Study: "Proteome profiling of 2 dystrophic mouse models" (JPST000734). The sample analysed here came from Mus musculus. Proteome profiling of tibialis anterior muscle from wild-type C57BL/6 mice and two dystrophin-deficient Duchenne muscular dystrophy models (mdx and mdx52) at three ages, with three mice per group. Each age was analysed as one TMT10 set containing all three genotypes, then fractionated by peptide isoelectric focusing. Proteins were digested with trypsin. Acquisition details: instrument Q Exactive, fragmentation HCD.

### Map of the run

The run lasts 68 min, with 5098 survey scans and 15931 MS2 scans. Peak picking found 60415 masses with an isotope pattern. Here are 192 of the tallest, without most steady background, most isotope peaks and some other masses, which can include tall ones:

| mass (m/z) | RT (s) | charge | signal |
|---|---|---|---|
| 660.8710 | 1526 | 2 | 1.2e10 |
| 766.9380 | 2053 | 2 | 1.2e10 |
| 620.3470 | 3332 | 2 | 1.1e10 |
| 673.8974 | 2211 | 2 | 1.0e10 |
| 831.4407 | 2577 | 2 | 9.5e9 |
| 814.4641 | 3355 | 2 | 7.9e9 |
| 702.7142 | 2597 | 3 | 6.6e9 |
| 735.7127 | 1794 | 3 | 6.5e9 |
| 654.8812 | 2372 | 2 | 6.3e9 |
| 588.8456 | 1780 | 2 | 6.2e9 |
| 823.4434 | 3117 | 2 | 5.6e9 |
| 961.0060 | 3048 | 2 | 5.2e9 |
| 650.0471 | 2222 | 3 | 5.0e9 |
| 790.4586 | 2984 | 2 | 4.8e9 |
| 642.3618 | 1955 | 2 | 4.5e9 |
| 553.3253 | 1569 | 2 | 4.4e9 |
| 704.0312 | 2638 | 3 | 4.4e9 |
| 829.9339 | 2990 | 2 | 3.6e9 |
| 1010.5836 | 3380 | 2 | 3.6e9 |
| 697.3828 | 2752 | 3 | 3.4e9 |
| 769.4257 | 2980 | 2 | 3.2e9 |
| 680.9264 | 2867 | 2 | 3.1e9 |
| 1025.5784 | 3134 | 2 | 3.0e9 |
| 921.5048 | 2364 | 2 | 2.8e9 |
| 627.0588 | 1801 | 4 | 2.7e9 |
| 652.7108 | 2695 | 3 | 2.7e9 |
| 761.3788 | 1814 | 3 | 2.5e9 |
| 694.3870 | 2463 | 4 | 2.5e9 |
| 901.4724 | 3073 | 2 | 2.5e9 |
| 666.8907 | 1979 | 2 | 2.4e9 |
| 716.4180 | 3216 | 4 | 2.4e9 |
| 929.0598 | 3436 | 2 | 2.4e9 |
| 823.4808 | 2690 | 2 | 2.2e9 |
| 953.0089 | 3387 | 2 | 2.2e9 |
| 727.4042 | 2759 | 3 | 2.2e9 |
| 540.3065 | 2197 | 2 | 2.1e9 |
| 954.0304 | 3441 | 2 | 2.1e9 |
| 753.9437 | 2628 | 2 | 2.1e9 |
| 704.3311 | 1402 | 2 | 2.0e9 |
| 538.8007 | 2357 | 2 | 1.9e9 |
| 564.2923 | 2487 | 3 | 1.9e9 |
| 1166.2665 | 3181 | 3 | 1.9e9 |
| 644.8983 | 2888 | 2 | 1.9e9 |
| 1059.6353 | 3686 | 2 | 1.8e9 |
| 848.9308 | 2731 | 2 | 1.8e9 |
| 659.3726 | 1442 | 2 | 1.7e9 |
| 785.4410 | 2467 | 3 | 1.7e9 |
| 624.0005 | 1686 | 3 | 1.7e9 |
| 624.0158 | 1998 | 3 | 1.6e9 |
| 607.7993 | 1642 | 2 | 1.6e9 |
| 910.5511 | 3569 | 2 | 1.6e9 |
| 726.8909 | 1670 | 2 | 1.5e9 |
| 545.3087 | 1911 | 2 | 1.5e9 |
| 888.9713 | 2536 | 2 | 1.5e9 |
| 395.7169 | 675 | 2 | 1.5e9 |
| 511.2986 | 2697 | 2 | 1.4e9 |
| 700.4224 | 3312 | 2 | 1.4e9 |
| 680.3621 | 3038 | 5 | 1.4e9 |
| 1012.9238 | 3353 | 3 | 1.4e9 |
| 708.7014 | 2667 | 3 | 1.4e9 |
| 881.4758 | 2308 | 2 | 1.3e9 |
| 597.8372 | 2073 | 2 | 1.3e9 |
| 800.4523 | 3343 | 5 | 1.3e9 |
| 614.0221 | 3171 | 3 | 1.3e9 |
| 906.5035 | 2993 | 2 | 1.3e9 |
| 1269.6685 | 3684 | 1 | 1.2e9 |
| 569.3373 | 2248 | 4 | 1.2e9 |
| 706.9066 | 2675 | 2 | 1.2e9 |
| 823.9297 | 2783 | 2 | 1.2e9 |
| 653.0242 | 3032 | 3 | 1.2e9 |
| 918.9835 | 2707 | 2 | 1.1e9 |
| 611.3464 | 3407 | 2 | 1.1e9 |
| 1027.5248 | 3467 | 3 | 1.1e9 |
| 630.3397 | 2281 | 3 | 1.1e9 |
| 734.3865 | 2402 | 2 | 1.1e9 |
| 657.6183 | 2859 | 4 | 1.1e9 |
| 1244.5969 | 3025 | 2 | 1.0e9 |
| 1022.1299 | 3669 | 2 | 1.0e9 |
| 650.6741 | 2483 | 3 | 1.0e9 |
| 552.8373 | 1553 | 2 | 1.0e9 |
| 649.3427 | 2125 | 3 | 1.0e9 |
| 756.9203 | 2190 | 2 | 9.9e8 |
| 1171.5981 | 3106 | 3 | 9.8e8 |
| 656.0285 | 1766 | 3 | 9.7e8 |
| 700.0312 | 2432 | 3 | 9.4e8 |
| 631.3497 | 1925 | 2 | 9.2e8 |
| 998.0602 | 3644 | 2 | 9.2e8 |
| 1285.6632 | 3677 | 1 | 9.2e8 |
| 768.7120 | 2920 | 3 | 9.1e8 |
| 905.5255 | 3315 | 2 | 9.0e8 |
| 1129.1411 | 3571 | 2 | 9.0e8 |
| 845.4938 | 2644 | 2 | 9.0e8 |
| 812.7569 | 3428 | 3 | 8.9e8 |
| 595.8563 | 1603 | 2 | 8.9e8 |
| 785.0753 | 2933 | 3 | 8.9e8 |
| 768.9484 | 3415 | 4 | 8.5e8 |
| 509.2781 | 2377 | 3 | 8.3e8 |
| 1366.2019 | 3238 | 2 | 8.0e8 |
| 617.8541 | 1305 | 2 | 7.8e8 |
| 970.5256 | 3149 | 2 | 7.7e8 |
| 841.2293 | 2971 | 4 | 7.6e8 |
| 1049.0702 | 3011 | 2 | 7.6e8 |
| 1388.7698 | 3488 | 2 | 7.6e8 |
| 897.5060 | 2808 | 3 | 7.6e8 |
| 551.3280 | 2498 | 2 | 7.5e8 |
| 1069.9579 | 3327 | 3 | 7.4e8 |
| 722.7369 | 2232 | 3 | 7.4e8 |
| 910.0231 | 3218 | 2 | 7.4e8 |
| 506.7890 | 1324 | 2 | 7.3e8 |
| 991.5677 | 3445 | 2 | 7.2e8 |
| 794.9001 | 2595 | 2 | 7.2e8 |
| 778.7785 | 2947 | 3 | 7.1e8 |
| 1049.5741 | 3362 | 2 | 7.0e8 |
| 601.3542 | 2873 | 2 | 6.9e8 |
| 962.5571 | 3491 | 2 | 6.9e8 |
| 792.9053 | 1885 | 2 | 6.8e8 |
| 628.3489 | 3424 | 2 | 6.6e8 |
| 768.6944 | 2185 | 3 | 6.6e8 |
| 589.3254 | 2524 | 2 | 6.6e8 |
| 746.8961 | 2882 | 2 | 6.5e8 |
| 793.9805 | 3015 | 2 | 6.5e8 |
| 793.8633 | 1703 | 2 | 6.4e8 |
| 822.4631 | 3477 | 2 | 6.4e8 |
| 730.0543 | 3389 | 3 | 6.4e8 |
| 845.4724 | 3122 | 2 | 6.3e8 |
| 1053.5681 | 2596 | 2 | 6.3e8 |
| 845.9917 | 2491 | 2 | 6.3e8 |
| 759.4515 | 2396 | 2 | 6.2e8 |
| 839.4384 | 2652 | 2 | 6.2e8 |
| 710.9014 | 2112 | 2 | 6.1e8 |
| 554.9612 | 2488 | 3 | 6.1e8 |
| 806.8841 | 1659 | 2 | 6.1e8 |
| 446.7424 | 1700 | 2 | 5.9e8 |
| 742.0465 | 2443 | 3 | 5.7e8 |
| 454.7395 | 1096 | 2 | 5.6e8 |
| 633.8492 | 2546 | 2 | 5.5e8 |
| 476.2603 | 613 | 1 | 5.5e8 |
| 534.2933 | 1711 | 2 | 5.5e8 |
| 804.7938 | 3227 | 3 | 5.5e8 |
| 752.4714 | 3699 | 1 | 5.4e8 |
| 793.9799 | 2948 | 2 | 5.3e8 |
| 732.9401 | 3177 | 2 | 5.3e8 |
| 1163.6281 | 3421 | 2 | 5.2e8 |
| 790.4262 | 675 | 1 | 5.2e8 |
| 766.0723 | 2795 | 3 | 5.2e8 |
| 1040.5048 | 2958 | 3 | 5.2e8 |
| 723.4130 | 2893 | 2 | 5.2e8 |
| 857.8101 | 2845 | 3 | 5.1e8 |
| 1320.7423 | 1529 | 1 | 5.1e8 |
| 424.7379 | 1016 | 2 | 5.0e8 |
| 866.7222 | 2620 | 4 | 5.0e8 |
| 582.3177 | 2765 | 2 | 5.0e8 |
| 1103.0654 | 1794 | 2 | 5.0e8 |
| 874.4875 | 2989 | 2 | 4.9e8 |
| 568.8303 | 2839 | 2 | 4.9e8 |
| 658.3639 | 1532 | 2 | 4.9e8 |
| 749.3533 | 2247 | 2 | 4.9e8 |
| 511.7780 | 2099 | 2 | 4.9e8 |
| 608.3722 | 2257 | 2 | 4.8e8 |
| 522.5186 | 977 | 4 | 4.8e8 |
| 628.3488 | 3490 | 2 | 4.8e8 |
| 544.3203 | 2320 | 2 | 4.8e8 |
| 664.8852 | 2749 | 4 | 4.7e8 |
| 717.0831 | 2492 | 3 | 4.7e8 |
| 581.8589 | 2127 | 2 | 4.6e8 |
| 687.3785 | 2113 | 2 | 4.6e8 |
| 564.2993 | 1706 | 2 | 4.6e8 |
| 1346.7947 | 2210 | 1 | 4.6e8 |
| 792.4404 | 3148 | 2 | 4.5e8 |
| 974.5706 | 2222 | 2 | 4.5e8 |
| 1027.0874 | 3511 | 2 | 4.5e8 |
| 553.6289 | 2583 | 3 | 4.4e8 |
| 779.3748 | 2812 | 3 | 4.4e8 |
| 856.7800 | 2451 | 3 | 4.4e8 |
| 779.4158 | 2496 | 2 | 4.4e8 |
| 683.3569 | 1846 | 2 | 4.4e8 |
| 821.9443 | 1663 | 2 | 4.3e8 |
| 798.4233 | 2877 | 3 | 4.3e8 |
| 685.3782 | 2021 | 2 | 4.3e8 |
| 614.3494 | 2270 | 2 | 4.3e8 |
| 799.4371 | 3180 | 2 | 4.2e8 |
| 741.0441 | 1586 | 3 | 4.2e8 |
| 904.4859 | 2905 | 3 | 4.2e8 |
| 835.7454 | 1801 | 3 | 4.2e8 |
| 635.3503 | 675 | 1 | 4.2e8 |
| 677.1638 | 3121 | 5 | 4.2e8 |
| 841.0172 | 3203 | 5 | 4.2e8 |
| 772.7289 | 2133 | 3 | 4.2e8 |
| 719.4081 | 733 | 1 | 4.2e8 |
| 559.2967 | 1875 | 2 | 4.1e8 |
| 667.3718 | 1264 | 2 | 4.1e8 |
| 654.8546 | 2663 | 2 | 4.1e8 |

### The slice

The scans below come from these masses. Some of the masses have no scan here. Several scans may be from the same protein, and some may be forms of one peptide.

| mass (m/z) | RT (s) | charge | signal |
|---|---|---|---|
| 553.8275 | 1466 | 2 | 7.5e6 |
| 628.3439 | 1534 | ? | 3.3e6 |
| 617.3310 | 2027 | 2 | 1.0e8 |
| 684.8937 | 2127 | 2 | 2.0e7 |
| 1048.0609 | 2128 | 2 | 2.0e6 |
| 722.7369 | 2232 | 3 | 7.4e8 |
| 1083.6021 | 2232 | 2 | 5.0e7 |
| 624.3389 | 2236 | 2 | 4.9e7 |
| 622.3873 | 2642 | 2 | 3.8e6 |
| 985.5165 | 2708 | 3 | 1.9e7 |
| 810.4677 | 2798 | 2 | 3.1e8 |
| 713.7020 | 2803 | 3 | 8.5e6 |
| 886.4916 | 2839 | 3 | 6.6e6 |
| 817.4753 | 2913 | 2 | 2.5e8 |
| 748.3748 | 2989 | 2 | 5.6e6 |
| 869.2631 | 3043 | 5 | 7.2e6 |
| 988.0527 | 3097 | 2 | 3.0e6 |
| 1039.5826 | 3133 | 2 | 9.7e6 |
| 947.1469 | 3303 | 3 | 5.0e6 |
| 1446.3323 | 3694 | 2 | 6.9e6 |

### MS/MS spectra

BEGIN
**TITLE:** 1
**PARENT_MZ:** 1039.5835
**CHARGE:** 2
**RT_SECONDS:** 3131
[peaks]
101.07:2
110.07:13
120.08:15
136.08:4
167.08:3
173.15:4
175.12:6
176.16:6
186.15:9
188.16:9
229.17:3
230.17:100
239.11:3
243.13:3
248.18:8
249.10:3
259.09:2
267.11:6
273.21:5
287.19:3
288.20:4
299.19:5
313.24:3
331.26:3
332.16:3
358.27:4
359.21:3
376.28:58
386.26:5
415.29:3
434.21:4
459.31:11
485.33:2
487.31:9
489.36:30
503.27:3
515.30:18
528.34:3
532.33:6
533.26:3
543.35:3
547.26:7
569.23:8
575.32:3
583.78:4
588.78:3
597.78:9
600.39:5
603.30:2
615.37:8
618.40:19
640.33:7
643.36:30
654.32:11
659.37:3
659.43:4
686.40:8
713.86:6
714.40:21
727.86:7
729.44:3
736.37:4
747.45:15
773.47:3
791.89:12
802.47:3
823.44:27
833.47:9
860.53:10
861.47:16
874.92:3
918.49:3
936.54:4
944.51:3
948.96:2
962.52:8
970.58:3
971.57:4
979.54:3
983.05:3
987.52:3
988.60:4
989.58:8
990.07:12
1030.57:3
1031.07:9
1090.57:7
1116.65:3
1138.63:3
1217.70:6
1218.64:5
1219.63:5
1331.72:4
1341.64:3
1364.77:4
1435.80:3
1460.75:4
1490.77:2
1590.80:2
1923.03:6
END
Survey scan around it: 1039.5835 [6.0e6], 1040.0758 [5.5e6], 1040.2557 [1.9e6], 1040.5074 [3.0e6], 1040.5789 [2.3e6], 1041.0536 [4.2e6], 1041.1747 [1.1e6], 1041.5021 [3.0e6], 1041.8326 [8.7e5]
Proposed sequence: [TMT6plex]-GK[Succinyl]QAFTQQIEELK[TMT6plex]
Confidence: high, 90%
From: Myosin-4 (Myh4, Q5SX39) (or a close relative)
Assigned peaks:
| m/z | ion |
|---|---|
| 230.17 | cleaved tag |
| 376.28 | y1 |
| 643.36 | b3 |
| 489.36 | y2 |
| 714.40 | b4 |
| 618.40 | y3 |
| 515.30 | b2 |
| 861.47 | b5 |
| 747.45 | y4 |
| 120.08 | imm F |
| 860.53 | y5 |
| 487.31 | a2 |
| 1031.07 | precursor-17(2+) |
| 833.47 | a5 |
| 615.37 | a3 |
| 962.52 | b6 |
| 686.40 | a4 |
| 1090.57 | b7 |
| 1217.70 | y8 |
| 1218.64 | b8 |
| 600.39 | y3-18 |
| 1331.72 | b9 |
| 1460.75 | b10 |
| 971.57 | y6-17 |
| 1364.77 | y9 |
| 358.27 | y1-18 |
| 988.60 | y6 |
| 729.44 | y4-18 |
| 944.51 | b6-18 |
| 287.19 | b1 |
| 243.13 | IE internal |
| 1116.65 | y7 |
| 1030.57 | precursor-18(2+) |
| 970.58 | y6-18 |
| 1435.80 | y10 |
| 259.09 | EE internal |
| 101.07 | imm Q |

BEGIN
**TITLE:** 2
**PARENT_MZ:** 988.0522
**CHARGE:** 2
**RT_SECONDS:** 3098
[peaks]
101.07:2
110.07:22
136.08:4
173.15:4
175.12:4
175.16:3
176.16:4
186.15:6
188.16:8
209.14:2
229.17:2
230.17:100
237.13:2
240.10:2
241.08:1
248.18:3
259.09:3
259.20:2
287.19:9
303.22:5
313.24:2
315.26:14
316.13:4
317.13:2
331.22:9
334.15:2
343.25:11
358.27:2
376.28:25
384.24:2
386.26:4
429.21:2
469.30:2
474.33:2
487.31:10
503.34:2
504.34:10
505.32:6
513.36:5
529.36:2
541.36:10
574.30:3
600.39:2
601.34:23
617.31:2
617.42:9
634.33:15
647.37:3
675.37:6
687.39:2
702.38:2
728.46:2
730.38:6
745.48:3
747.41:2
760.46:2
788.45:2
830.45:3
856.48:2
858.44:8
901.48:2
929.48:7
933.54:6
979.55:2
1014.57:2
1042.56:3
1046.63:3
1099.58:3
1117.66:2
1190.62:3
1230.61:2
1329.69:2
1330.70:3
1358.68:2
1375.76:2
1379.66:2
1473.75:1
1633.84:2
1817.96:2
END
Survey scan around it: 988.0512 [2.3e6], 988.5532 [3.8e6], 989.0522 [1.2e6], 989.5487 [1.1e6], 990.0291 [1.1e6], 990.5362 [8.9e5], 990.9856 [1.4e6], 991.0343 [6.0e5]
Proposed sequence: [TMT6plex]-IE[Methyl]DEQALGMQLQK[TMT6plex]
Confidence: moderate, 75%
Alternative assignments: [TMT6plex]-IED[Methyl]EQALGMQLQK[TMT6plex] (very low, 15%)
From: Myosin-4 (Myh4, Q5SX39) (or a close relative)
Assigned peaks (first sequence):
| m/z | ion |
|---|---|
| 230.17 | cleaved tag |
| 376.28 | y1 |
| 601.34 | b3 |
| 315.26 | a1 |
| 343.25 | b1 |
| 504.34 | y2 |
| 487.31 | y2-17 |
| 617.42 | y3 |
| 858.44 | b5 |
| 929.48 | b6 |
| 933.54 | y6 |
| 730.38 | b4 |
| 1042.56 | b7 |
| 1099.58 | b8 |
| 1330.70 | a10 |
| 830.45 | a5 |
| 1046.63 | y7 |
| 745.48 | y4 |
| 901.48 | a6 |
| 1358.68 | b10 |
| 358.27 | y1-18 |
| 600.39 | y3-17 |
| 979.55 | precursor-17(2+) |
| 728.46 | y4-17 |
| 702.38 | a4 |
| 1014.57 | a7 |
| 101.07 | imm Q |
| 1230.61 | b9 |
| 1117.66 | y8 |
| 317.13 | GMQ internal |

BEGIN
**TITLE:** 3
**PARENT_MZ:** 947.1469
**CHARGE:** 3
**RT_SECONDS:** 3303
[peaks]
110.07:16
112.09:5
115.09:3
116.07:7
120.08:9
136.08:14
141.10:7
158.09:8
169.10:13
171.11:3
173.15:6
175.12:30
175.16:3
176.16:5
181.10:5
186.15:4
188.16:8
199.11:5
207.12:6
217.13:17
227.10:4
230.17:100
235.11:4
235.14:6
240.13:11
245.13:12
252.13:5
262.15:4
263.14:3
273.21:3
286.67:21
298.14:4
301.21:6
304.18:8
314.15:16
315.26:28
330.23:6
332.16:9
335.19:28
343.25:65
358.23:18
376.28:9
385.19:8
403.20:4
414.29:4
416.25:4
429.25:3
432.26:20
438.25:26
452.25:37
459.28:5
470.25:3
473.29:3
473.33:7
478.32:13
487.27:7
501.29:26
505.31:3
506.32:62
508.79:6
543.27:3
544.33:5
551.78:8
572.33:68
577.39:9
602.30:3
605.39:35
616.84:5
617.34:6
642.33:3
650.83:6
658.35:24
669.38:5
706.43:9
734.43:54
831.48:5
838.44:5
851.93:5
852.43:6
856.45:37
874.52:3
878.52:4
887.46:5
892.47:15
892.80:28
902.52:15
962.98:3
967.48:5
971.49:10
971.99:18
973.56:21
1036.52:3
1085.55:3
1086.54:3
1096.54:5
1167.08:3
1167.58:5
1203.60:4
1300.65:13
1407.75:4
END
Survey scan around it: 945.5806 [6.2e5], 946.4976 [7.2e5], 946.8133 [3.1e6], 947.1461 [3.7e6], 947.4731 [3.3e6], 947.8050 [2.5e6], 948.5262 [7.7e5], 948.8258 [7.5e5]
Proposed sequence: [TMT6plex]-QE[Methyl]APPHIFSISDNAYQFM[Oxidation]LTDR
Confidence: very low, 25%
Alternative assignments: something else (moderate, 75%)
From: Myosin-4 (Myh4, Q5SX39) (or a close relative), if the peptide is right
Assigned peaks:
| m/z | ion |
|---|---|
| 230.17 | cleaved tag |
| 572.33 | b3 |
| 452.25 | b6(2+) |
| 175.12 | y1 |
| 501.29 | b2 |
| 358.23 | b1 |
| 110.07 | imm H |
| 136.08 | imm Y |
| 120.08 | imm F |
| 158.09 | y1-17 |
| 330.23 | a1 |
| 508.79 | b7(2+) |
| 617.34 | b9-18(2+) isotope |
| 669.38 | b4 |
| 544.33 | a3 |
| 616.84 | b9-18(2+) |
| 112.09 | imm R-17 |
| 1096.54 | y9-64 |
| 1086.54 | b17-17(2+) |
| 473.29 | a2 |

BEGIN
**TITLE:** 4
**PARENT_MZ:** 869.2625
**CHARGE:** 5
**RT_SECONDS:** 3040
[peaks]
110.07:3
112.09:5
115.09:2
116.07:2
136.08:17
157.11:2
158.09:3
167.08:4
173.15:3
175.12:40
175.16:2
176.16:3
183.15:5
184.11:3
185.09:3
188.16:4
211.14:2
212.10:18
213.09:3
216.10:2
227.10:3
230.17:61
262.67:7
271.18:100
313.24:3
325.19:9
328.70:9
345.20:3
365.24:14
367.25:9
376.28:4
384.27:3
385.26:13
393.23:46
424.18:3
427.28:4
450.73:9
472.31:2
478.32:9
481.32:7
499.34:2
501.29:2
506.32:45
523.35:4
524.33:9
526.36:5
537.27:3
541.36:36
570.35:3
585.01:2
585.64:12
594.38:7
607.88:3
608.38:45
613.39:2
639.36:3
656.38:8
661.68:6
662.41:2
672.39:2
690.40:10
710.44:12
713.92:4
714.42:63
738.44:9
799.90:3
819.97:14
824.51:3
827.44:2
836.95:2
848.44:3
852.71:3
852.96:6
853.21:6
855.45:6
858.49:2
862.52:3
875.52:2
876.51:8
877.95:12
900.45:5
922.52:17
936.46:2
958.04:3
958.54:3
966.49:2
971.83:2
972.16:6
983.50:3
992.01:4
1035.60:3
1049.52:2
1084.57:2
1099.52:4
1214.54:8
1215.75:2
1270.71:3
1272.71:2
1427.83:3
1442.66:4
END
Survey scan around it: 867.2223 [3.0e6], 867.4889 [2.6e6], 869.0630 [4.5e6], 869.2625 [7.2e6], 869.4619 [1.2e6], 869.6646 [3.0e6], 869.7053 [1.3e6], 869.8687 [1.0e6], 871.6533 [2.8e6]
Proposed sequence: [TMT6plex]-YLPSPAK[TMT6plex]PDPNLYNTLDLN[Deamidated]GGK[TMT6plex]GGPGDEDDPLRR with an M+2 precursor
Confidence: high, 90%
From: Band 3 anion transport protein (Slc4a1, P04919)
Assigned peaks:
| m/z | ion |
|---|---|
| 271.18 | y4(2+) |
| 714.42 | b9(2+) |
| 230.17 | cleaved tag |
| 393.23 | b1 |
| 608.38 | b7(2+) |
| 506.32 | b2 |
| 175.12 | y1 |
| 541.36 | y4 |
| 212.10 | PN internal |
| 136.08 | imm Y |
| 819.97 | b11(2+) |
| 365.24 | a1 |
| 710.44 | PSPAK[TMT6plex] internal |
| 877.95 | y15(2+) |
| 585.64 | y15(3+) |
| 690.40 | b4 |
| 325.19 | PNL internal |
| 478.32 | a2 |
| 450.73 | y7(2+) |
| 367.25 | PLR internal |
| 328.70 | y5(2+) |
| 524.33 | y4-17 |
| 738.44 | PAK[TMT6plex]PD internal |
| 656.38 | y5 |
| 876.51 | b12(2+) |
| 262.67 | y4-17(2+) |
| 972.16 | y25(3+) isotope |
| 661.68 | y17(3+) |
| 526.36 | PAK[TMT6plex] internal |
| 183.15 | LP-28 internal |
| 112.09 | imm R-17 |
| 900.45 | y7 |
| 992.01 | y17(2+) |
| 167.08 | PS-18 internal |
| 427.28 | y3-17 |
| 523.35 | y4-18 |
| 958.54 | b13(2+) isotope |
| 213.09 | PD internal |
| 424.18 | PDPN internal |
| 184.11 | PN-28 internal |
| 158.09 | y1-17 |
| 537.27 | PDPNL internal |
| 570.35 | K[TMT6plex]PD internal |
| 983.50 | y17-17(2+) |
| 639.36 | y5-17 |
| 958.04 | b13(2+) |
| 1427.83 | b9 |
| 185.09 | PS internal |
| 157.11 | y1-18 |
| 472.31 | GGK[TMT6plex] internal |
| 672.39 | b4-18 |
| 211.14 | LP internal |
| 858.49 | b6 |
| 1215.75 | b7 |
| 662.41 | a4 |
| 971.83 | y25(3+) |
| 613.39 | SPAK[TMT6plex] internal |
| 216.10 | NT internal |
| 1049.52 | y18(2+) |

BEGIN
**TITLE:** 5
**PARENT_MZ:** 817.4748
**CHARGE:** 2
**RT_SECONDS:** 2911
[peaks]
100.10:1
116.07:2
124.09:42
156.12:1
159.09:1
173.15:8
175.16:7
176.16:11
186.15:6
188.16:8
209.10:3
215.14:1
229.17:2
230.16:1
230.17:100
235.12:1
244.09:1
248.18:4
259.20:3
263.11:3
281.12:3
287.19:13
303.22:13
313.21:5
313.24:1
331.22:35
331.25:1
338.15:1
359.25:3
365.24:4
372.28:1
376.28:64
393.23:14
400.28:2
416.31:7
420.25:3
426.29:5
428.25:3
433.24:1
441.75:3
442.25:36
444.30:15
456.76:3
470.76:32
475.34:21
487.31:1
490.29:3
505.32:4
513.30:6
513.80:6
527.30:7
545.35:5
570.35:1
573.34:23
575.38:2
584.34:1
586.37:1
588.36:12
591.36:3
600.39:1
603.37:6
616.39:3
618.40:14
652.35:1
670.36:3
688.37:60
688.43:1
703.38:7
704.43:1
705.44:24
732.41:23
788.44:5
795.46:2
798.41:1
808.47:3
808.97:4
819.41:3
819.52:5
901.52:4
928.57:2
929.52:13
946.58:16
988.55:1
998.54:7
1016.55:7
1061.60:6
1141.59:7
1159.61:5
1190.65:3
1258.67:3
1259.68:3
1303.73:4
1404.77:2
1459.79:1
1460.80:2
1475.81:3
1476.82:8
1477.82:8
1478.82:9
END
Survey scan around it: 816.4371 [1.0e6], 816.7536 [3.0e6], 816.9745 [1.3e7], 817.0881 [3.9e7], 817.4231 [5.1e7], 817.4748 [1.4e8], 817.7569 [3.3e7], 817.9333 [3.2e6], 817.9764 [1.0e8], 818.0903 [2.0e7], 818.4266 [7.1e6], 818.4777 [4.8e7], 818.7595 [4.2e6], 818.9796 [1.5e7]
Proposed sequence: [TMT6plex]-TLEDQLSE[Methyl]VK[TMT6plex]
Confidence: high, 90%
From: Myosin-4 (Myh4, Q5SX39)
Assigned peaks:
| m/z | ion |
|---|---|
| 230.17 | cleaved tag |
| 376.28 | y1 |
| 688.37 | b4 |
| 331.22 | b1 |
| 705.44 | y4 |
| 573.34 | b3 |
| 475.34 | y2 |
| 946.58 | y6 |
| 444.30 | b2 |
| 618.40 | y3 |
| 929.52 | b6 |
| 303.22 | a1 |
| 1016.55 | b7 |
| 1141.59 | b8-18 |
| 998.54 | b7-18 |
| 416.31 | a2 |
| 1061.60 | y7 |
| 545.35 | a3 |
| 1159.61 | b8 |
| 426.29 | b2-18 |
| 808.97 | precursor-17(2+) |
| 901.52 | a6 |
| 1303.73 | y9 |
| 808.47 | precursor-18(2+) |
| 1259.68 | b9 isotope |
| 1190.65 | y8 |
| 1258.67 | b9 |
| 670.36 | b4-18 |
| 359.25 | y1-17 |
| 928.57 | y6-18 |
| 798.41 | b5-18 |
| 244.09 | DQ internal |
| 988.55 | a7 |
| 600.39 | y3-18 |

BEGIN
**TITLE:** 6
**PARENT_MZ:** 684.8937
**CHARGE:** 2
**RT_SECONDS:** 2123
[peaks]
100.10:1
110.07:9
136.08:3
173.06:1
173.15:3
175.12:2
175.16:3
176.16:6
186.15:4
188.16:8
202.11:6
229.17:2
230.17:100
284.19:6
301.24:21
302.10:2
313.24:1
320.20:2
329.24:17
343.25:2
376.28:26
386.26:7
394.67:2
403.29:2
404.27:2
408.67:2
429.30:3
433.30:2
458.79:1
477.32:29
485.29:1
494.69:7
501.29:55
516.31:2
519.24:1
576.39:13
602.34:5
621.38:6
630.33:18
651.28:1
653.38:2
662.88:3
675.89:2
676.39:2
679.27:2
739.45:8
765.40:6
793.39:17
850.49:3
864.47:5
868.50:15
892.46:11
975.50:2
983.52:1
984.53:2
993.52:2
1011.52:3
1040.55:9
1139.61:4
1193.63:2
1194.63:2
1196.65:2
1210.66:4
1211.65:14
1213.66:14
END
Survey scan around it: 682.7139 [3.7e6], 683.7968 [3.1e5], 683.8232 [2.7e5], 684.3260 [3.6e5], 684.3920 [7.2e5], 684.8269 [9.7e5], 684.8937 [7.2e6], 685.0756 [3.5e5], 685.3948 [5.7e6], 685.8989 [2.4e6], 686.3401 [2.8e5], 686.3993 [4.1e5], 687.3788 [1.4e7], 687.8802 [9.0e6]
Proposed sequence: [TMT6plex]-VGN[Deamidated]EYVTK[TMT6plex]
Confidence: very high, 99%
From: Myosin-4 (Myh4, Q5SX39) (or a close relative)
Assigned peaks:
| m/z | ion |
|---|---|
| 230.17 | cleaved tag |
| 501.29 | b3 |
| 477.32 | y2 |
| 376.28 | y1 |
| 301.24 | a1 |
| 630.33 | b4 |
| 329.24 | b1 |
| 793.39 | b5 |
| 868.50 | y5 |
| 576.39 | y3 |
| 892.46 | b6 |
| 1040.55 | y7 |
| 739.45 | y4 |
| 386.26 | b2 |
| 765.40 | a5 |
| 864.47 | a6 |
| 602.34 | a4 |
| 850.49 | y5-18 |
| 136.08 | imm Y |
| 676.39 | precursor-17(2+) |
| 993.52 | b7 |
| 302.10 | GN[Deamidated]E internal |
| 675.89 | precursor-18(2+) |
| 975.50 | b7-18 |
| 984.53 | y6 isotope |
| 983.52 | y6 |
| 173.06 | GN[Deamidated] internal |

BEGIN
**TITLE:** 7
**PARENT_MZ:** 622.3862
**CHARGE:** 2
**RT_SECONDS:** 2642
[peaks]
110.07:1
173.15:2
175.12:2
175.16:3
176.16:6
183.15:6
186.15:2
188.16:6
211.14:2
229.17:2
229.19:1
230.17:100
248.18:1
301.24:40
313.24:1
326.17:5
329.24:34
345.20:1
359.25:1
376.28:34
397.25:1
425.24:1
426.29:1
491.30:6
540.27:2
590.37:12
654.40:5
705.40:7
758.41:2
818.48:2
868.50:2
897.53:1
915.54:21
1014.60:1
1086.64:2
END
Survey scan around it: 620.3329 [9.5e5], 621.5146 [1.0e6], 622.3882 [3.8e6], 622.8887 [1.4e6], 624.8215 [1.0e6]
Proposed sequence: unknown

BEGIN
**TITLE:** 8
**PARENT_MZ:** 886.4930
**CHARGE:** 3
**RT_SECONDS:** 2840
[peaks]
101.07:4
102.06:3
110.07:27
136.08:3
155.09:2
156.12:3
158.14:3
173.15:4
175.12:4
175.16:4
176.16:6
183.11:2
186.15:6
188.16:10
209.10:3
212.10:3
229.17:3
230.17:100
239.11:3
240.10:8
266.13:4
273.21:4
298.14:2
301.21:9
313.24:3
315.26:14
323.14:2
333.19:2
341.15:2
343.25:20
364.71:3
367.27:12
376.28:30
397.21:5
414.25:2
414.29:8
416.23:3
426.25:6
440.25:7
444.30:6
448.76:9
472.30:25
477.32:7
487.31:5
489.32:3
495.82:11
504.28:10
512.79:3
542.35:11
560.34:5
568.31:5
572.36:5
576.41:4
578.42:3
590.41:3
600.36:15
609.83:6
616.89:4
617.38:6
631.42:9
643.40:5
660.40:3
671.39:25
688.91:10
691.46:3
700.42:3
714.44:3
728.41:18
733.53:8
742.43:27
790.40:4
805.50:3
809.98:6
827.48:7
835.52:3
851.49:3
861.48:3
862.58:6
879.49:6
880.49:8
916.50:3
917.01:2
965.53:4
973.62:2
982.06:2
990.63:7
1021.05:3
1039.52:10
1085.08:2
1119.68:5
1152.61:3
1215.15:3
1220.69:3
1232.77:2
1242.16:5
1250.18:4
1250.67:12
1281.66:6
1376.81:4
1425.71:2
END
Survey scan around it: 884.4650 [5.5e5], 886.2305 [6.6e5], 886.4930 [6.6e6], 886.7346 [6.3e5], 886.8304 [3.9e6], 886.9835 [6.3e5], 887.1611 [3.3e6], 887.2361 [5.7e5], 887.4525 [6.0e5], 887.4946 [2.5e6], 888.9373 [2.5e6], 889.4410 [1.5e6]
Proposed sequence: [TMT6plex]-LEQQVD[Dehydrated]DLEGSLEQEK[TMT6plex]K[TMT6plex]
Confidence: low, 45%
Alternative assignments: [TMT6plex]-LEQQVDD[Dehydrated]LEGSLEQEK[TMT6plex]K[TMT6plex] (low, 45%)
From: Myosin-4 (Myh4, Q5SX39) (or a close relative)
Assigned peaks (first sequence):
| m/z | ion |
|---|---|
| 230.17 | cleaved tag |
| 376.28 | y1 |
| 472.30 | b2 |
| 343.25 | b1 |
| 728.41 | b4 |
| 600.36 | b3 |
| 315.26 | a1 |
| 367.27 | y2(2+) |
| 495.82 | y4(2+) |
| 1039.52 | b7 |
| 688.91 | y8(2+) |
| 733.53 | y2 |
| 880.49 | precursor-18(3+) |
| 827.48 | b5 |
| 990.63 | y4 |
| 862.58 | y3 |
| 809.98 | y10(2+) |
| 617.38 | y6(2+) isotope |
| 444.30 | a2 |
| 1281.66 | b9 |
| 487.31 | y4-17(2+) |
| 560.34 | y5(2+) |
| 1119.68 | y5 |
| 572.36 | a3 |
| 965.53 | y13(2+) |
| 101.07 | imm Q |
| 616.89 | y6(2+) |
| 1376.81 | y8 |
| 700.42 | a4 |
| 1152.61 | b8 |
| 1021.05 | y14-17(2+) |
| 102.06 | imm E |
| 660.40 | y7(2+) |
| 1425.71 | b11 |
| 1232.77 | y6 |
| 1085.08 | y15-17(2+) |
| 973.62 | y4-17 |

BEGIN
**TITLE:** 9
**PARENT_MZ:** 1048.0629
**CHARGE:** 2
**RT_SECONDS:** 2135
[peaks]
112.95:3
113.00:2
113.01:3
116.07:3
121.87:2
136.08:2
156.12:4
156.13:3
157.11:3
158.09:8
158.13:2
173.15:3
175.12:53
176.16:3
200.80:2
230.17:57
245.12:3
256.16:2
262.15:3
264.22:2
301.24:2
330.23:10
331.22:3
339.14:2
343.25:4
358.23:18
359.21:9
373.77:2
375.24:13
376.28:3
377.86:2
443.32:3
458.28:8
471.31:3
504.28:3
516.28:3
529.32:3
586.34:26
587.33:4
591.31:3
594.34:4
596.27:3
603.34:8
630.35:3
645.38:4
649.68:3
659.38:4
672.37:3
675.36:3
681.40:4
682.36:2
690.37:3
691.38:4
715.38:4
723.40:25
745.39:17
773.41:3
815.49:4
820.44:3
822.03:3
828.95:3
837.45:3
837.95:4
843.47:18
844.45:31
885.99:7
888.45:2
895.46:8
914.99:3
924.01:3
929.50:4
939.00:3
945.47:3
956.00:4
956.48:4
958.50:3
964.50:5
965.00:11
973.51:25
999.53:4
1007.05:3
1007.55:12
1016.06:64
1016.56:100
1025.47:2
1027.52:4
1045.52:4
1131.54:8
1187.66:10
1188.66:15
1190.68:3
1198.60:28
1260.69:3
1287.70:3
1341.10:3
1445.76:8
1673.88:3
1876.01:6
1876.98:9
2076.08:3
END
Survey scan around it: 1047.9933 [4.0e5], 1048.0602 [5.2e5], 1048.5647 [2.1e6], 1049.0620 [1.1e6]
Proposed sequence: [TMT6plex]-QLDEK[TMT6plex]DAM[Oxidation]VSQ[Deamidated]LSR
Confidence: very high, 99%
From: Myosin-4 (Myh4, Q5SX39)
Assigned peaks:
| m/z | ion |
|---|---|
| 1016.56 | precursor-64(2+) isotope |
| 1016.06 | precursor-64(2+) |
| 230.17 | cleaved tag |
| 175.12 | y1 |
| 844.45 | y8-64 |
| 586.34 | b3 |
| 358.23 | b1 |
| 375.24 | y3 |
| 330.23 | a1 |
| 1187.66 | b6 |
| 158.09 | y1-17 |
| 715.38 | b4 |
| 672.37 | y6-18 |
| 262.15 | y2 |
| 690.37 | y6 |
| 1673.88 | y13-64 |
| 504.28 | y4 |
| 471.31 | b2 |
| 443.32 | a2 |
| 773.41 | y7-64 |
| 157.11 | y1-18 |
| 245.12 | y2-17 |
| 591.31 | y5 |
| 682.36 | y10-17(2+) |

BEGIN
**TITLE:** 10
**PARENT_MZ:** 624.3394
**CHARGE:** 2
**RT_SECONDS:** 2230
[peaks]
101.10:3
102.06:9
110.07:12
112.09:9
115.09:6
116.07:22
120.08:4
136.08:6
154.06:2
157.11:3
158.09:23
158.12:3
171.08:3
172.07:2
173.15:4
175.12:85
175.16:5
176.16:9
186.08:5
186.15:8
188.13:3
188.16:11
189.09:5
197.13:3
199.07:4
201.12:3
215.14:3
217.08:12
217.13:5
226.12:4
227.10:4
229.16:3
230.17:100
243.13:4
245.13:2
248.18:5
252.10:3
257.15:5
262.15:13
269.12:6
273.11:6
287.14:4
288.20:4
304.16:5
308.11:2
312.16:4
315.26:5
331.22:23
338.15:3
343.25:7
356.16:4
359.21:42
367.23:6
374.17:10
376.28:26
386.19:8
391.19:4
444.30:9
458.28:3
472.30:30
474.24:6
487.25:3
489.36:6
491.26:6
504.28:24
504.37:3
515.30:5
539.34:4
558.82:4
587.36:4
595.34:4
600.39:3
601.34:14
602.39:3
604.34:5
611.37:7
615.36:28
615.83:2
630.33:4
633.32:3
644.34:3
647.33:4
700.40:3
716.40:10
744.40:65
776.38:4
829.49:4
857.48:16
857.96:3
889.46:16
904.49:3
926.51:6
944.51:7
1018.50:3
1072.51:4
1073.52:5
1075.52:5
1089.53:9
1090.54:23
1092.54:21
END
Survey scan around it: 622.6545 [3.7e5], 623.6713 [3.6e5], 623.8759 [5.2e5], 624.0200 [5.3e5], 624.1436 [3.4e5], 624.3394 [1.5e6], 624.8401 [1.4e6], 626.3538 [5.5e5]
Proposed sequence: [TMT6plex]-ELEE[Methyl]ISER
Confidence: very low, 30%
Alternative assignments: [TMT6plex]-ELE[Methyl]EISER (very low, 30%); [TMT6plex]-ELE[Methyl]ELSER (very low, 30%)
From: Myosin-4 (Myh4, Q5SX39) (or a close relative)
Assigned peaks (first sequence):
| m/z | ion |
|---|---|
| 230.17 | cleaved tag |
| 175.12 | y1 |
| 744.40 | b4 |
| 359.21 | b1 |
| 472.30 | b2 |
| 504.28 | y4 |
| 331.22 | a1 |
| 158.09 | y1-17 |
| 857.48 | b5 |
| 889.46 | y7 |
| 601.34 | b3 |
| 217.08 | SE internal |
| 374.17 | y3-17 |
| 716.40 | a4 |
| 102.06 | imm E |
| 112.09 | imm R-17 |
| 444.30 | a2 |
| 386.19 | LEE[Methyl] internal |
| 944.51 | b6 |
| 273.11 | EE[Methyl] internal |
| 926.51 | b6-18 |
| 189.09 | SE-28 internal |
| 304.16 | y2 |
| 257.15 | E[Methyl]I internal |
| 829.49 | a5 |
| 287.14 | y2-17 |
| 647.33 | y5 |
| 199.07 | SE-18 internal |
| 243.13 | LE internal |
| 391.19 | y3 |
| 776.38 | y6 |
| 229.16 | E[Methyl]I-28 internal |
| 201.12 | IS internal |
| 157.11 | y1-18 |
| 215.14 | LE-28 internal |
| 487.25 | y4-17 |
| 615.83 | precursor-17(2+) |

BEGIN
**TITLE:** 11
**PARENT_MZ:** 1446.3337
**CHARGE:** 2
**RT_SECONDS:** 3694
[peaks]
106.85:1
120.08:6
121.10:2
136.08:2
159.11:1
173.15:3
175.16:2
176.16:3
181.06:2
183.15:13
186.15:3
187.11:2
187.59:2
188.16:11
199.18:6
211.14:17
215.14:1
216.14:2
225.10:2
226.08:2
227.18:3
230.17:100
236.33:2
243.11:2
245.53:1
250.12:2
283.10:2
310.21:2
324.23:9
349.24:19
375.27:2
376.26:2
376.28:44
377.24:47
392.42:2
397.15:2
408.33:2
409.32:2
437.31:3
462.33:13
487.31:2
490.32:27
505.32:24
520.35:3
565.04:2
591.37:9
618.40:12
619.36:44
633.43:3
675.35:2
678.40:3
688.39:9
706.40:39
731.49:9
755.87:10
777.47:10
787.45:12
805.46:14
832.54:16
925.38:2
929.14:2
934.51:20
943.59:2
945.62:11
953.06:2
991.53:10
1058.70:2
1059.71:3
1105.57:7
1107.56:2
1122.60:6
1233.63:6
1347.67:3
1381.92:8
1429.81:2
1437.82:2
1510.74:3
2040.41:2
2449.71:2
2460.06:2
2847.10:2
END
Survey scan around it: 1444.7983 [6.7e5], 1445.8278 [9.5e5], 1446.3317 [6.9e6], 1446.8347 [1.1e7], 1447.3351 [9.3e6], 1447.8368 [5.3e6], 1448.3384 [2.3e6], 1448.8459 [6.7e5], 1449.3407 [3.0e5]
Proposed sequence: [TMT6plex]-FLESVEGNQNYPLLLLTLLEK[TMT6plex]
Confidence: very high, 99%
From: Exportin-2 (Cse1l, Q9ERK4)
Assigned peaks:
| m/z | ion |
|---|---|
| 230.17 | cleaved tag |
| 377.24 | b1 |
| 619.36 | b3 |
| 376.28 | y1 |
| 706.40 | b4 |
| 490.32 | b2 |
| 505.32 | y2 |
| 934.51 | b6 |
| 349.24 | a1 |
| 211.14 | PL internal |
| 832.54 | y5 |
| 805.46 | b5 |
| 183.15 | PL-28 internal |
| 462.33 | a2 |
| 618.40 | y3 |
| 787.45 | b5-18 |
| 945.62 | y6 |
| 777.47 | a5 |
| 991.53 | b7 |
| 591.37 | a3 |
| 324.23 | PLL internal |
| 688.39 | b4-18 |
| 731.49 | y4 |
| 1381.92 | y10 |
| 1105.57 | b8 |
| 120.08 | imm F |
| 1233.63 | b9 |
| 199.18 | LL-28 internal |
| 678.40 | a4 |
| 1347.67 | b10 |
| 1510.74 | b11 |
| 227.18 | LL internal |
| 437.31 | PLLL internal |
| 187.11 | SV internal |
| 1437.82 | precursor-17(2+) |
| 243.11 | NQ internal |
| 1058.70 | y7 |
| 136.08 | imm Y |
| 487.31 | y2-18 |
| 215.14 | LT internal |
| 159.11 | SV-28 internal |

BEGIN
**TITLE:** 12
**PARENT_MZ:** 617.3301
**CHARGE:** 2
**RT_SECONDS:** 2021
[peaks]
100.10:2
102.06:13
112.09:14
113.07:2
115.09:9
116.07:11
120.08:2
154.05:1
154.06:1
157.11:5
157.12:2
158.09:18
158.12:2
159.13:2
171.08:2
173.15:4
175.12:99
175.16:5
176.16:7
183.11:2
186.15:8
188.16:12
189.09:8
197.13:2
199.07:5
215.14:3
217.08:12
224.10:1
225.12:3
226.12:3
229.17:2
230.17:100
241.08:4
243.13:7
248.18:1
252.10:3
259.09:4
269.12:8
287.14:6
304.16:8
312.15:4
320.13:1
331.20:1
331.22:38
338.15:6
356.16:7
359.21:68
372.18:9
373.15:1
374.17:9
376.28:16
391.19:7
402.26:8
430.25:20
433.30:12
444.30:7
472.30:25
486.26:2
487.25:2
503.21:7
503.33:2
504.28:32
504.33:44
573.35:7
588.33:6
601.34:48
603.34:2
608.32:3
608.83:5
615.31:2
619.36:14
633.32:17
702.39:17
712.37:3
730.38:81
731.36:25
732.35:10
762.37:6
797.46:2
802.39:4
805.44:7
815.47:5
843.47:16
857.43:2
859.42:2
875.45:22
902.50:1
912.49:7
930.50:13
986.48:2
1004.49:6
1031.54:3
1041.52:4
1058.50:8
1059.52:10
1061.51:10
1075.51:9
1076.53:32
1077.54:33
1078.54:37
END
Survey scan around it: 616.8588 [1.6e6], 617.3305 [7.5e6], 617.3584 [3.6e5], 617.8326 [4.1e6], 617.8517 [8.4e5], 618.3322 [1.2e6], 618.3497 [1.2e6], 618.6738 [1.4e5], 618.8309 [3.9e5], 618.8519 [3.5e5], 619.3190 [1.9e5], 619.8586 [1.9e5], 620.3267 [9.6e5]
Proposed sequence: [TMT6plex]-ELEEISER
Confidence: low, 50%
Alternative assignments: [TMT6plex]-ELEELSER (low, 50%)
From: Myosin-4 (Myh4, Q5SX39) (or a close relative)
Assigned peaks (first sequence):
| m/z | ion |
|---|---|
| 230.17 | cleaved tag |
| 175.12 | y1 |
| 730.38 | b4 |
| 359.21 | b1 |
| 601.34 | b3 |
| 331.22 | a1 |
| 504.28 | y4 |
| 472.30 | b2 |
| 875.45 | y7 |
| 158.09 | y1-17 |
| 633.32 | y5 |
| 702.39 | a4 |
| 843.47 | b5 |
| 112.09 | imm R-17 |
| 102.06 | imm E |
| 930.50 | b6 |
| 217.08 | SE internal |
| 372.18 | LEE internal |
| 374.17 | y3-17 |
| 189.09 | SE-28 internal |
| 304.16 | y2 |
| 912.49 | b6-18 |
| 444.30 | a2 |
| 391.19 | y3 |
| 243.13 | LE internal |
| 573.35 | a3 |
| 762.37 | y6 |
| 287.14 | y2-17 |
| 157.11 | y1-18 |
| 199.07 | SE-18 internal |
| 608.83 | precursor-18(2+) isotope |
| 259.09 | EE internal |
| 241.08 | EE-18 internal |
| 608.32 | precursor-18(2+) |
| 215.14 | LE-28 internal |
| 225.12 | LE-18 internal |
| 712.37 | b4-18 |
| 615.31 | y5-18 |
| 486.26 | y4-18 |
| 857.43 | y7-18 |
| 487.25 | y4-17 |
| 902.50 | a6 |

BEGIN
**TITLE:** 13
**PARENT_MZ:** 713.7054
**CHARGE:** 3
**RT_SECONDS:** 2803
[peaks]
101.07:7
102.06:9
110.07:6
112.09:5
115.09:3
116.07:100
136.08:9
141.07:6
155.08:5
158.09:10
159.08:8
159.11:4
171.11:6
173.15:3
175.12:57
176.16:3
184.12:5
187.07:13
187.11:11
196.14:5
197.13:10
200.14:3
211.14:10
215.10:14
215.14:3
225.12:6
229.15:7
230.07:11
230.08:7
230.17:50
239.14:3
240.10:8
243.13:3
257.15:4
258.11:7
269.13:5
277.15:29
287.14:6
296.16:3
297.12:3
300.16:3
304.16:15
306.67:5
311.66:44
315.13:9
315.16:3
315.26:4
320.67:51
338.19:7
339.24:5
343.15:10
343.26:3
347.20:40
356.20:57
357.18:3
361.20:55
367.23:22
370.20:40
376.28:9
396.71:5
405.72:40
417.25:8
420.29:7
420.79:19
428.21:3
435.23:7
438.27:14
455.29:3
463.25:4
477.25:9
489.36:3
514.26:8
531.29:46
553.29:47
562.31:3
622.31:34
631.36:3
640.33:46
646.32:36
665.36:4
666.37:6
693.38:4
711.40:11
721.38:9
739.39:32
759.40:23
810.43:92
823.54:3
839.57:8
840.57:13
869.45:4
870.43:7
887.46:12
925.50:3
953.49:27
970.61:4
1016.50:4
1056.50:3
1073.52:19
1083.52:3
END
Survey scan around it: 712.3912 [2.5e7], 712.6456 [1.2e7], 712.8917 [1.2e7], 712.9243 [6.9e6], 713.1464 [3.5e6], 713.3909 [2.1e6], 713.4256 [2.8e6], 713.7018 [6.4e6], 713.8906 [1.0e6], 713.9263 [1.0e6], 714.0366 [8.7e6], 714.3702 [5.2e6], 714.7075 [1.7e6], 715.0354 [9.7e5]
Proposed sequence: [TMT6plex]-HADTVAELGEQIDNLQ[Deamidated]R
Confidence: very high, 99%
From: a variant or close relative of Myosin-4 (Myh4, Q5SX39)
Assigned peaks:
| m/z | ion |
|---|---|
| 175.12 | y1 |
| 230.17 | cleaved tag |
| 553.29 | b3 |
| 531.29 | y4 |
| 646.32 | y5 |
| 277.15 | b3(2+) |
| 953.49 | b7 |
| 759.40 | y6 |
| 367.23 | b1 |
| 1073.52 | y9 |
| 304.16 | y2 |
| 438.27 | b2 |
| 887.46 | y7 |
| 158.09 | y1-17 |
| 477.25 | b7(2+) |
| 315.13 | GEQ internal |
| 102.06 | imm E |
| 514.26 | y4-17 |
| 417.25 | y3 |
| 101.07 | imm Q |
| 870.43 | y7-17 |
| 435.23 | y7-18(2+) |
| 287.14 | y2-17 |
| 110.07 | imm H |
| 339.24 | a1 |
| 112.09 | imm R-17 |
| 184.12 | b1(2+) |
| 1016.50 | y8 |
| 869.45 | y7-18 |
| 357.18 | QID internal |
| 297.12 | GEQ-18 internal |
| 1056.50 | y9-17 |
| 300.16 | VAE internal |
| 428.21 | LGEQ internal |
| 925.50 | a7 |

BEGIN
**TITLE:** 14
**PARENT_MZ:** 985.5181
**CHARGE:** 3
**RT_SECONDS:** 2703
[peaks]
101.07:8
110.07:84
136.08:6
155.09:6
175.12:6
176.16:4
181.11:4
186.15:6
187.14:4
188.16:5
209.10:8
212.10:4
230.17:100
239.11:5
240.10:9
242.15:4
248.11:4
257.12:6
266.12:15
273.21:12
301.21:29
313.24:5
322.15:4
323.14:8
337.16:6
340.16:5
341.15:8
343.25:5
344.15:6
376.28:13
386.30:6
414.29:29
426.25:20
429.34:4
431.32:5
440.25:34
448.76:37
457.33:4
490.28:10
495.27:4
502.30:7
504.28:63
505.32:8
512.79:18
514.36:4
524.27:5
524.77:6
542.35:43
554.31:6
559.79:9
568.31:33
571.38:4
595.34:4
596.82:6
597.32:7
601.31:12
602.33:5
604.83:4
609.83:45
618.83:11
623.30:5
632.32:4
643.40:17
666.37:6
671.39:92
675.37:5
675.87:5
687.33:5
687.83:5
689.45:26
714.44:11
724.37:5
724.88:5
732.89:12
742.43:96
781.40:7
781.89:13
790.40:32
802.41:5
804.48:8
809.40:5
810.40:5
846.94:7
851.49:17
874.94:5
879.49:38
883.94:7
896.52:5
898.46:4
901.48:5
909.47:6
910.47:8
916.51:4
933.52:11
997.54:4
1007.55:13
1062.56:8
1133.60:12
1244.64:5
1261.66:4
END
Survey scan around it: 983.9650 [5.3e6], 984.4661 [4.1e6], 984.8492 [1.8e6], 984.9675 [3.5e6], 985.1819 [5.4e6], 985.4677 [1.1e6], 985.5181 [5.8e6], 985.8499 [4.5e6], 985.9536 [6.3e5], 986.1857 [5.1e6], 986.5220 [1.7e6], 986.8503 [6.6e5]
Proposed sequence: [TMT6plex]-ALQEAHQQTLDDLQAEEDK[TMT6plex]VNT
Confidence: high, 90%
From: Myosin-4 (Myh4, Q5SX39) (or a close relative)
Assigned peaks:
| m/z | ion |
|---|---|
| 230.17 | cleaved tag |
| 742.43 | b5 |
| 671.39 | b4 |
| 110.07 | imm H |
| 504.28 | b7(2+) |
| 609.83 | b9-18(2+) |
| 542.35 | b3 |
| 879.49 | b6 |
| 440.25 | b6(2+) |
| 568.31 | b8(2+) |
| 790.40 | b12(2+) |
| 414.29 | b2 |
| 301.21 | b1 |
| 851.49 | a6 |
| 643.40 | a4 |
| 266.12 | HQ internal |
| 781.89 | b12-17(2+) |
| 1007.55 | b7 |
| 732.89 | b11(2+) |
| 273.21 | a1 |
| 618.83 | b9(2+) |
| 714.44 | a5 |
| 559.79 | b8-17(2+) |
| 209.10 | AH internal |
| 101.07 | imm Q |
| 846.94 | b13(2+) |
| 781.40 | b12-18(2+) |
| 666.37 | b10-18(2+) |
| 257.12 | QQ internal |
| 337.16 | AHQ internal |
| 344.15 | LDD internal |
| 386.30 | a2 |
| 602.33 | EDK[TMT6plex] internal |
| 724.88 | b11-17(2+) isotope |
| 724.37 | b11-17(2+) |
| 675.87 | b10(2+) isotope |
| 675.37 | b10(2+) |
| 1244.64 | y9-18 |
| 242.15 | LQ internal |
| 429.34 | K[TMT6plex]V-28 internal |
| 514.36 | a3 |
| 181.11 | AH-28 internal |
| 571.38 | K[TMT6plex]VN internal |
| 495.27 | b7-18(2+) |
| 457.33 | K[TMT6plex]V internal |

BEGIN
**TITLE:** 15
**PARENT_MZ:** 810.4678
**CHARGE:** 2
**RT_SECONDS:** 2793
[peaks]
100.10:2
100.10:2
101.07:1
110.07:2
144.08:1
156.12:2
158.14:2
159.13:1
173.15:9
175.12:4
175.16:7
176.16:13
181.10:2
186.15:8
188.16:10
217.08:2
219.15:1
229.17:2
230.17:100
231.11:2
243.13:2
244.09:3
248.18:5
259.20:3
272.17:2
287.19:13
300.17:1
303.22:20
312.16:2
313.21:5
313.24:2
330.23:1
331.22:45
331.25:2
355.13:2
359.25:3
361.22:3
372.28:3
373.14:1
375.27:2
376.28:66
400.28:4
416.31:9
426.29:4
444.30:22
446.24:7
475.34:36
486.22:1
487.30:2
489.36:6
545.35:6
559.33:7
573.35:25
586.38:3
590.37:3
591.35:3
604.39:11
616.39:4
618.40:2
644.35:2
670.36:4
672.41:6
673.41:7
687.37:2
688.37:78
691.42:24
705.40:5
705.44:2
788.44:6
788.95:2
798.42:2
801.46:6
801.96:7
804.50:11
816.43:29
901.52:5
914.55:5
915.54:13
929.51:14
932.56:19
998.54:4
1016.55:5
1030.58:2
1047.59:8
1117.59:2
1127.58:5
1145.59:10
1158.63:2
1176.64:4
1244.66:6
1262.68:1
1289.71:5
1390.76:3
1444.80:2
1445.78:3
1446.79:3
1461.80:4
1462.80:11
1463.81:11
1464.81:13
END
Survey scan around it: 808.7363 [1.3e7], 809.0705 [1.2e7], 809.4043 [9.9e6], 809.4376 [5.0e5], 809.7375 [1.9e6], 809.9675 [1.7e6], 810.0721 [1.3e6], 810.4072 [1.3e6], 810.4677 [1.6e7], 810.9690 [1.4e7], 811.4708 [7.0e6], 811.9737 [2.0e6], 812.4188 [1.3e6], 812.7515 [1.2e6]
Compared with scan 5, the neutral mass is about 14.01 Da lighter. Recurring here: scan 5's b1, b2, b3, b4, b6, b7, y1 and y2. Moved by the same mass: that scan's b8 to 1145.59, b9 to 1244.66, y3 to 604.39, y4 to 691.42, y6 to 932.56.
Proposed sequence: [TMT6plex]-TLEDQLSEVK[TMT6plex]
Confidence: very high, 99%
From: Myosin-4 (Myh4, Q5SX39)
Assigned peaks:
| m/z | ion |
|---|---|
| 230.17 | cleaved tag |
| 688.37 | b4 |
| 376.28 | y1 |
| 331.22 | b1 |
| 475.34 | y2 |
| 816.43 | b5 |
| 573.35 | b3 |
| 691.42 | y4 |
| 444.30 | b2 |
| 303.22 | a1 |
| 932.56 | y6 |
| 929.51 | b6 |
| 915.54 | y6-17 |
| 604.39 | y3 |
| 804.50 | y5 |
| 1145.59 | b8 |
| 416.31 | a2 |
| 1047.59 | y7 |
| 673.41 | y4-18 |
| 801.96 | precursor-17(2+) |
| 1244.66 | b9 |
| 545.35 | a3 |
| 788.44 | a5 |
| 801.46 | precursor-18(2+) |
| 1016.55 | b7 |
| 914.55 | y6-18 |
| 901.52 | a6 |
| 1127.58 | b8-18 |
| 1289.71 | y9 |
| 998.54 | b7-18 |
| 426.29 | b2-18 |
| 1176.64 | y8 |
| 670.36 | b4-18 |
| 586.38 | y3-18 |
| 244.09 | DQ internal |
| 359.25 | y1-17 |
| 1117.59 | a8 |
| 798.42 | b5-18 |
| 1158.63 | y8-18 |
| 243.13 | LE internal |
| 355.13 | EDQ-18 internal |
| 217.08 | SE internal |
| 373.14 | EDQ internal |
| 486.22 | LEDQ internal |
| 101.07 | imm Q |

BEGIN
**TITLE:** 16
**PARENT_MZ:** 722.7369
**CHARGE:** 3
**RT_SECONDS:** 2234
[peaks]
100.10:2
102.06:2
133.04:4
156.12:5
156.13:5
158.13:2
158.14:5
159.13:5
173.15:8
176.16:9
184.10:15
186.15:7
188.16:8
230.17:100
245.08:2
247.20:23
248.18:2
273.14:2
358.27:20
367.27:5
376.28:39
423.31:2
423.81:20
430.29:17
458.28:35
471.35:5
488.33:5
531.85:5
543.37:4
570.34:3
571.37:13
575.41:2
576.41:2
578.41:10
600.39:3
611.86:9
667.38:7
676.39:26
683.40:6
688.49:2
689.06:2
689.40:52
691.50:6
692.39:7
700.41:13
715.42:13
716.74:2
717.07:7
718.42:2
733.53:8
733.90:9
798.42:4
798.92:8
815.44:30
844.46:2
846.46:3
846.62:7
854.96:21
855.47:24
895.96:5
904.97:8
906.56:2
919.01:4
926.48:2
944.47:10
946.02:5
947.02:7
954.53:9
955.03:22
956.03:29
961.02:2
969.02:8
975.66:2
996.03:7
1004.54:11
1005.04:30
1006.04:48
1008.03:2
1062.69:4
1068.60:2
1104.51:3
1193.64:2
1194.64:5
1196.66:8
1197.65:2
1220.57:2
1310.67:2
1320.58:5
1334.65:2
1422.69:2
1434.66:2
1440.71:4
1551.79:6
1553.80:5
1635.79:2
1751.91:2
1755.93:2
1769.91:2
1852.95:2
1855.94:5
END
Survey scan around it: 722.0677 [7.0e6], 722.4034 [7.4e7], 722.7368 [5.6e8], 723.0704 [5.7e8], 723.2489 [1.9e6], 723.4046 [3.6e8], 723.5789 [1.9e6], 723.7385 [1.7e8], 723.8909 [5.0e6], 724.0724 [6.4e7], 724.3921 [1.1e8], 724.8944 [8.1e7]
Proposed sequence: [TMT6plex]-K[Succinyl]LEDEC[Carbamidomethyl]SELK[TMT6plex]K[TMT6plex]
Confidence: high, 90%
From: Myosin-4 (Myh4, Q5SX39) (or a close relative)
Assigned peaks:
| m/z | ion |
|---|---|
| 230.17 | cleaved tag |
| 376.28 | y1 |
| 458.28 | b1 |
| 815.44 | b4 |
| 676.39 | y7(2+) |
| 855.47 | y10(2+) isotope |
| 854.96 | y10(2+) |
| 423.81 | y3(2+) |
| 358.27 | y1-18 |
| 430.29 | a1 |
| 700.41 | b3 |
| 571.37 | b2 |
| 944.47 | b5 |
| 611.86 | y6(2+) |
| 733.90 | y8(2+) |
| 733.53 | y2 |
| 846.62 | y3 |
| 717.07 | precursor-17(3+) |
| 667.38 | y7-18(2+) |
| 1320.58 | b8 |
| 895.96 | b10(2+) |
| 367.27 | y2(2+) |
| 531.85 | y5(2+) |
| 488.33 | y4(2+) |
| 543.37 | a2 |
| 133.04 | imm C(cam) |
| 798.42 | y9(2+) |
| 1062.69 | y5 |
| 600.39 | ELK[TMT6plex] internal |
| 1104.51 | b6 |
| 102.06 | imm E |
| 716.74 | precursor-18(3+) |
| 975.66 | y4 |

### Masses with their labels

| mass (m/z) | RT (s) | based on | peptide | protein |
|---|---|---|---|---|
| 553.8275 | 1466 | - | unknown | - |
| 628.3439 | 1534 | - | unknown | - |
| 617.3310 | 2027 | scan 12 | [TMT6plex]-ELEEISER (I or L uncertain) | Myh4 (or a close relative) |
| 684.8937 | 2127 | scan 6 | [TMT6plex]-VGN[Deamidated]EYVTK[TMT6plex] | Myh4 (or a close relative) |
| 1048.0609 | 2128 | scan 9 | [TMT6plex]-QLDEK[TMT6plex]DAM[Oxidation]VSQ[Deamidated]LSR | Myh4 |
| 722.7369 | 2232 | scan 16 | [TMT6plex]-K[Succinyl]LEDEC[Carbamidomethyl]SELK[TMT6plex]K[TMT6plex] | Myh4 (or a close relative) |
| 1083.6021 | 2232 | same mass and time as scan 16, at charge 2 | [TMT6plex]-K[Succinyl]LEDEC[Carbamidomethyl]SELK[TMT6plex]K[TMT6plex] | Myh4 (or a close relative) |
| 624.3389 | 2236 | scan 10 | [TMT6plex]-ELEE[Methyl]ISER (site uncertain) | Myh4 (or a close relative) |
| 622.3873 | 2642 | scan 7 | unknown | - |
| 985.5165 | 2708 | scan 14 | [TMT6plex]-ALQEAHQQTLDDLQAEEDK[TMT6plex]VNT | Myh4 (or a close relative) |
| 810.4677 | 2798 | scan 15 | [TMT6plex]-TLEDQLSEVK[TMT6plex] | Myh4 |
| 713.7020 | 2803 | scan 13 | [TMT6plex]-HADTVAELGEQIDNLQ[Deamidated]R | a variant or close relative of Myh4 |
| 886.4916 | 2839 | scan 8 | [TMT6plex]-LEQQVD[Dehydrated]DLEGSLEQEK[TMT6plex]K[TMT6plex] (site uncertain) | Myh4 (or a close relative) |
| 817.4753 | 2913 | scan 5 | [TMT6plex]-TLEDQLSE[Methyl]VK[TMT6plex] | Myh4 |
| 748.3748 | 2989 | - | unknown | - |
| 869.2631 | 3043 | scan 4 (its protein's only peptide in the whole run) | [TMT6plex]-YLPSPAK[TMT6plex]PDPNLYNTLDLN[Deamidated]GGK[TMT6plex]GGPGDEDDPLRR with an M+2 precursor | Slc4a1 (rests on one peptide) |
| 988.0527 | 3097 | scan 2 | [TMT6plex]-IE[Methyl]DEQALGMQLQK[TMT6plex] (site uncertain) | Myh4 (or a close relative) |
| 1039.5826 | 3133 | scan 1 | [TMT6plex]-GK[Succinyl]QAFTQQIEELK[TMT6plex] | Myh4 (or a close relative) |
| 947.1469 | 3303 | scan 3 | [TMT6plex]-QE[Methyl]APPHIFSISDNAYQFM[Oxidation]LTDR (only a guess) | Myh4 (or a close relative), if the peptide is right |
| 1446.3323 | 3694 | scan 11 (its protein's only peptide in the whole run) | [TMT6plex]-FLESVEGNQNYPLLLLTLLEK[TMT6plex] | Cse1l (rests on one peptide) |

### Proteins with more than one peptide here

- Scans 1, 2, 5, 6, 8, 9, 10, 12, 13, 14, 15 and 16: 10 peptides of Myosin-4 (Myh4, Q5SX39) or of its close relatives. Scan 3 may belong here too.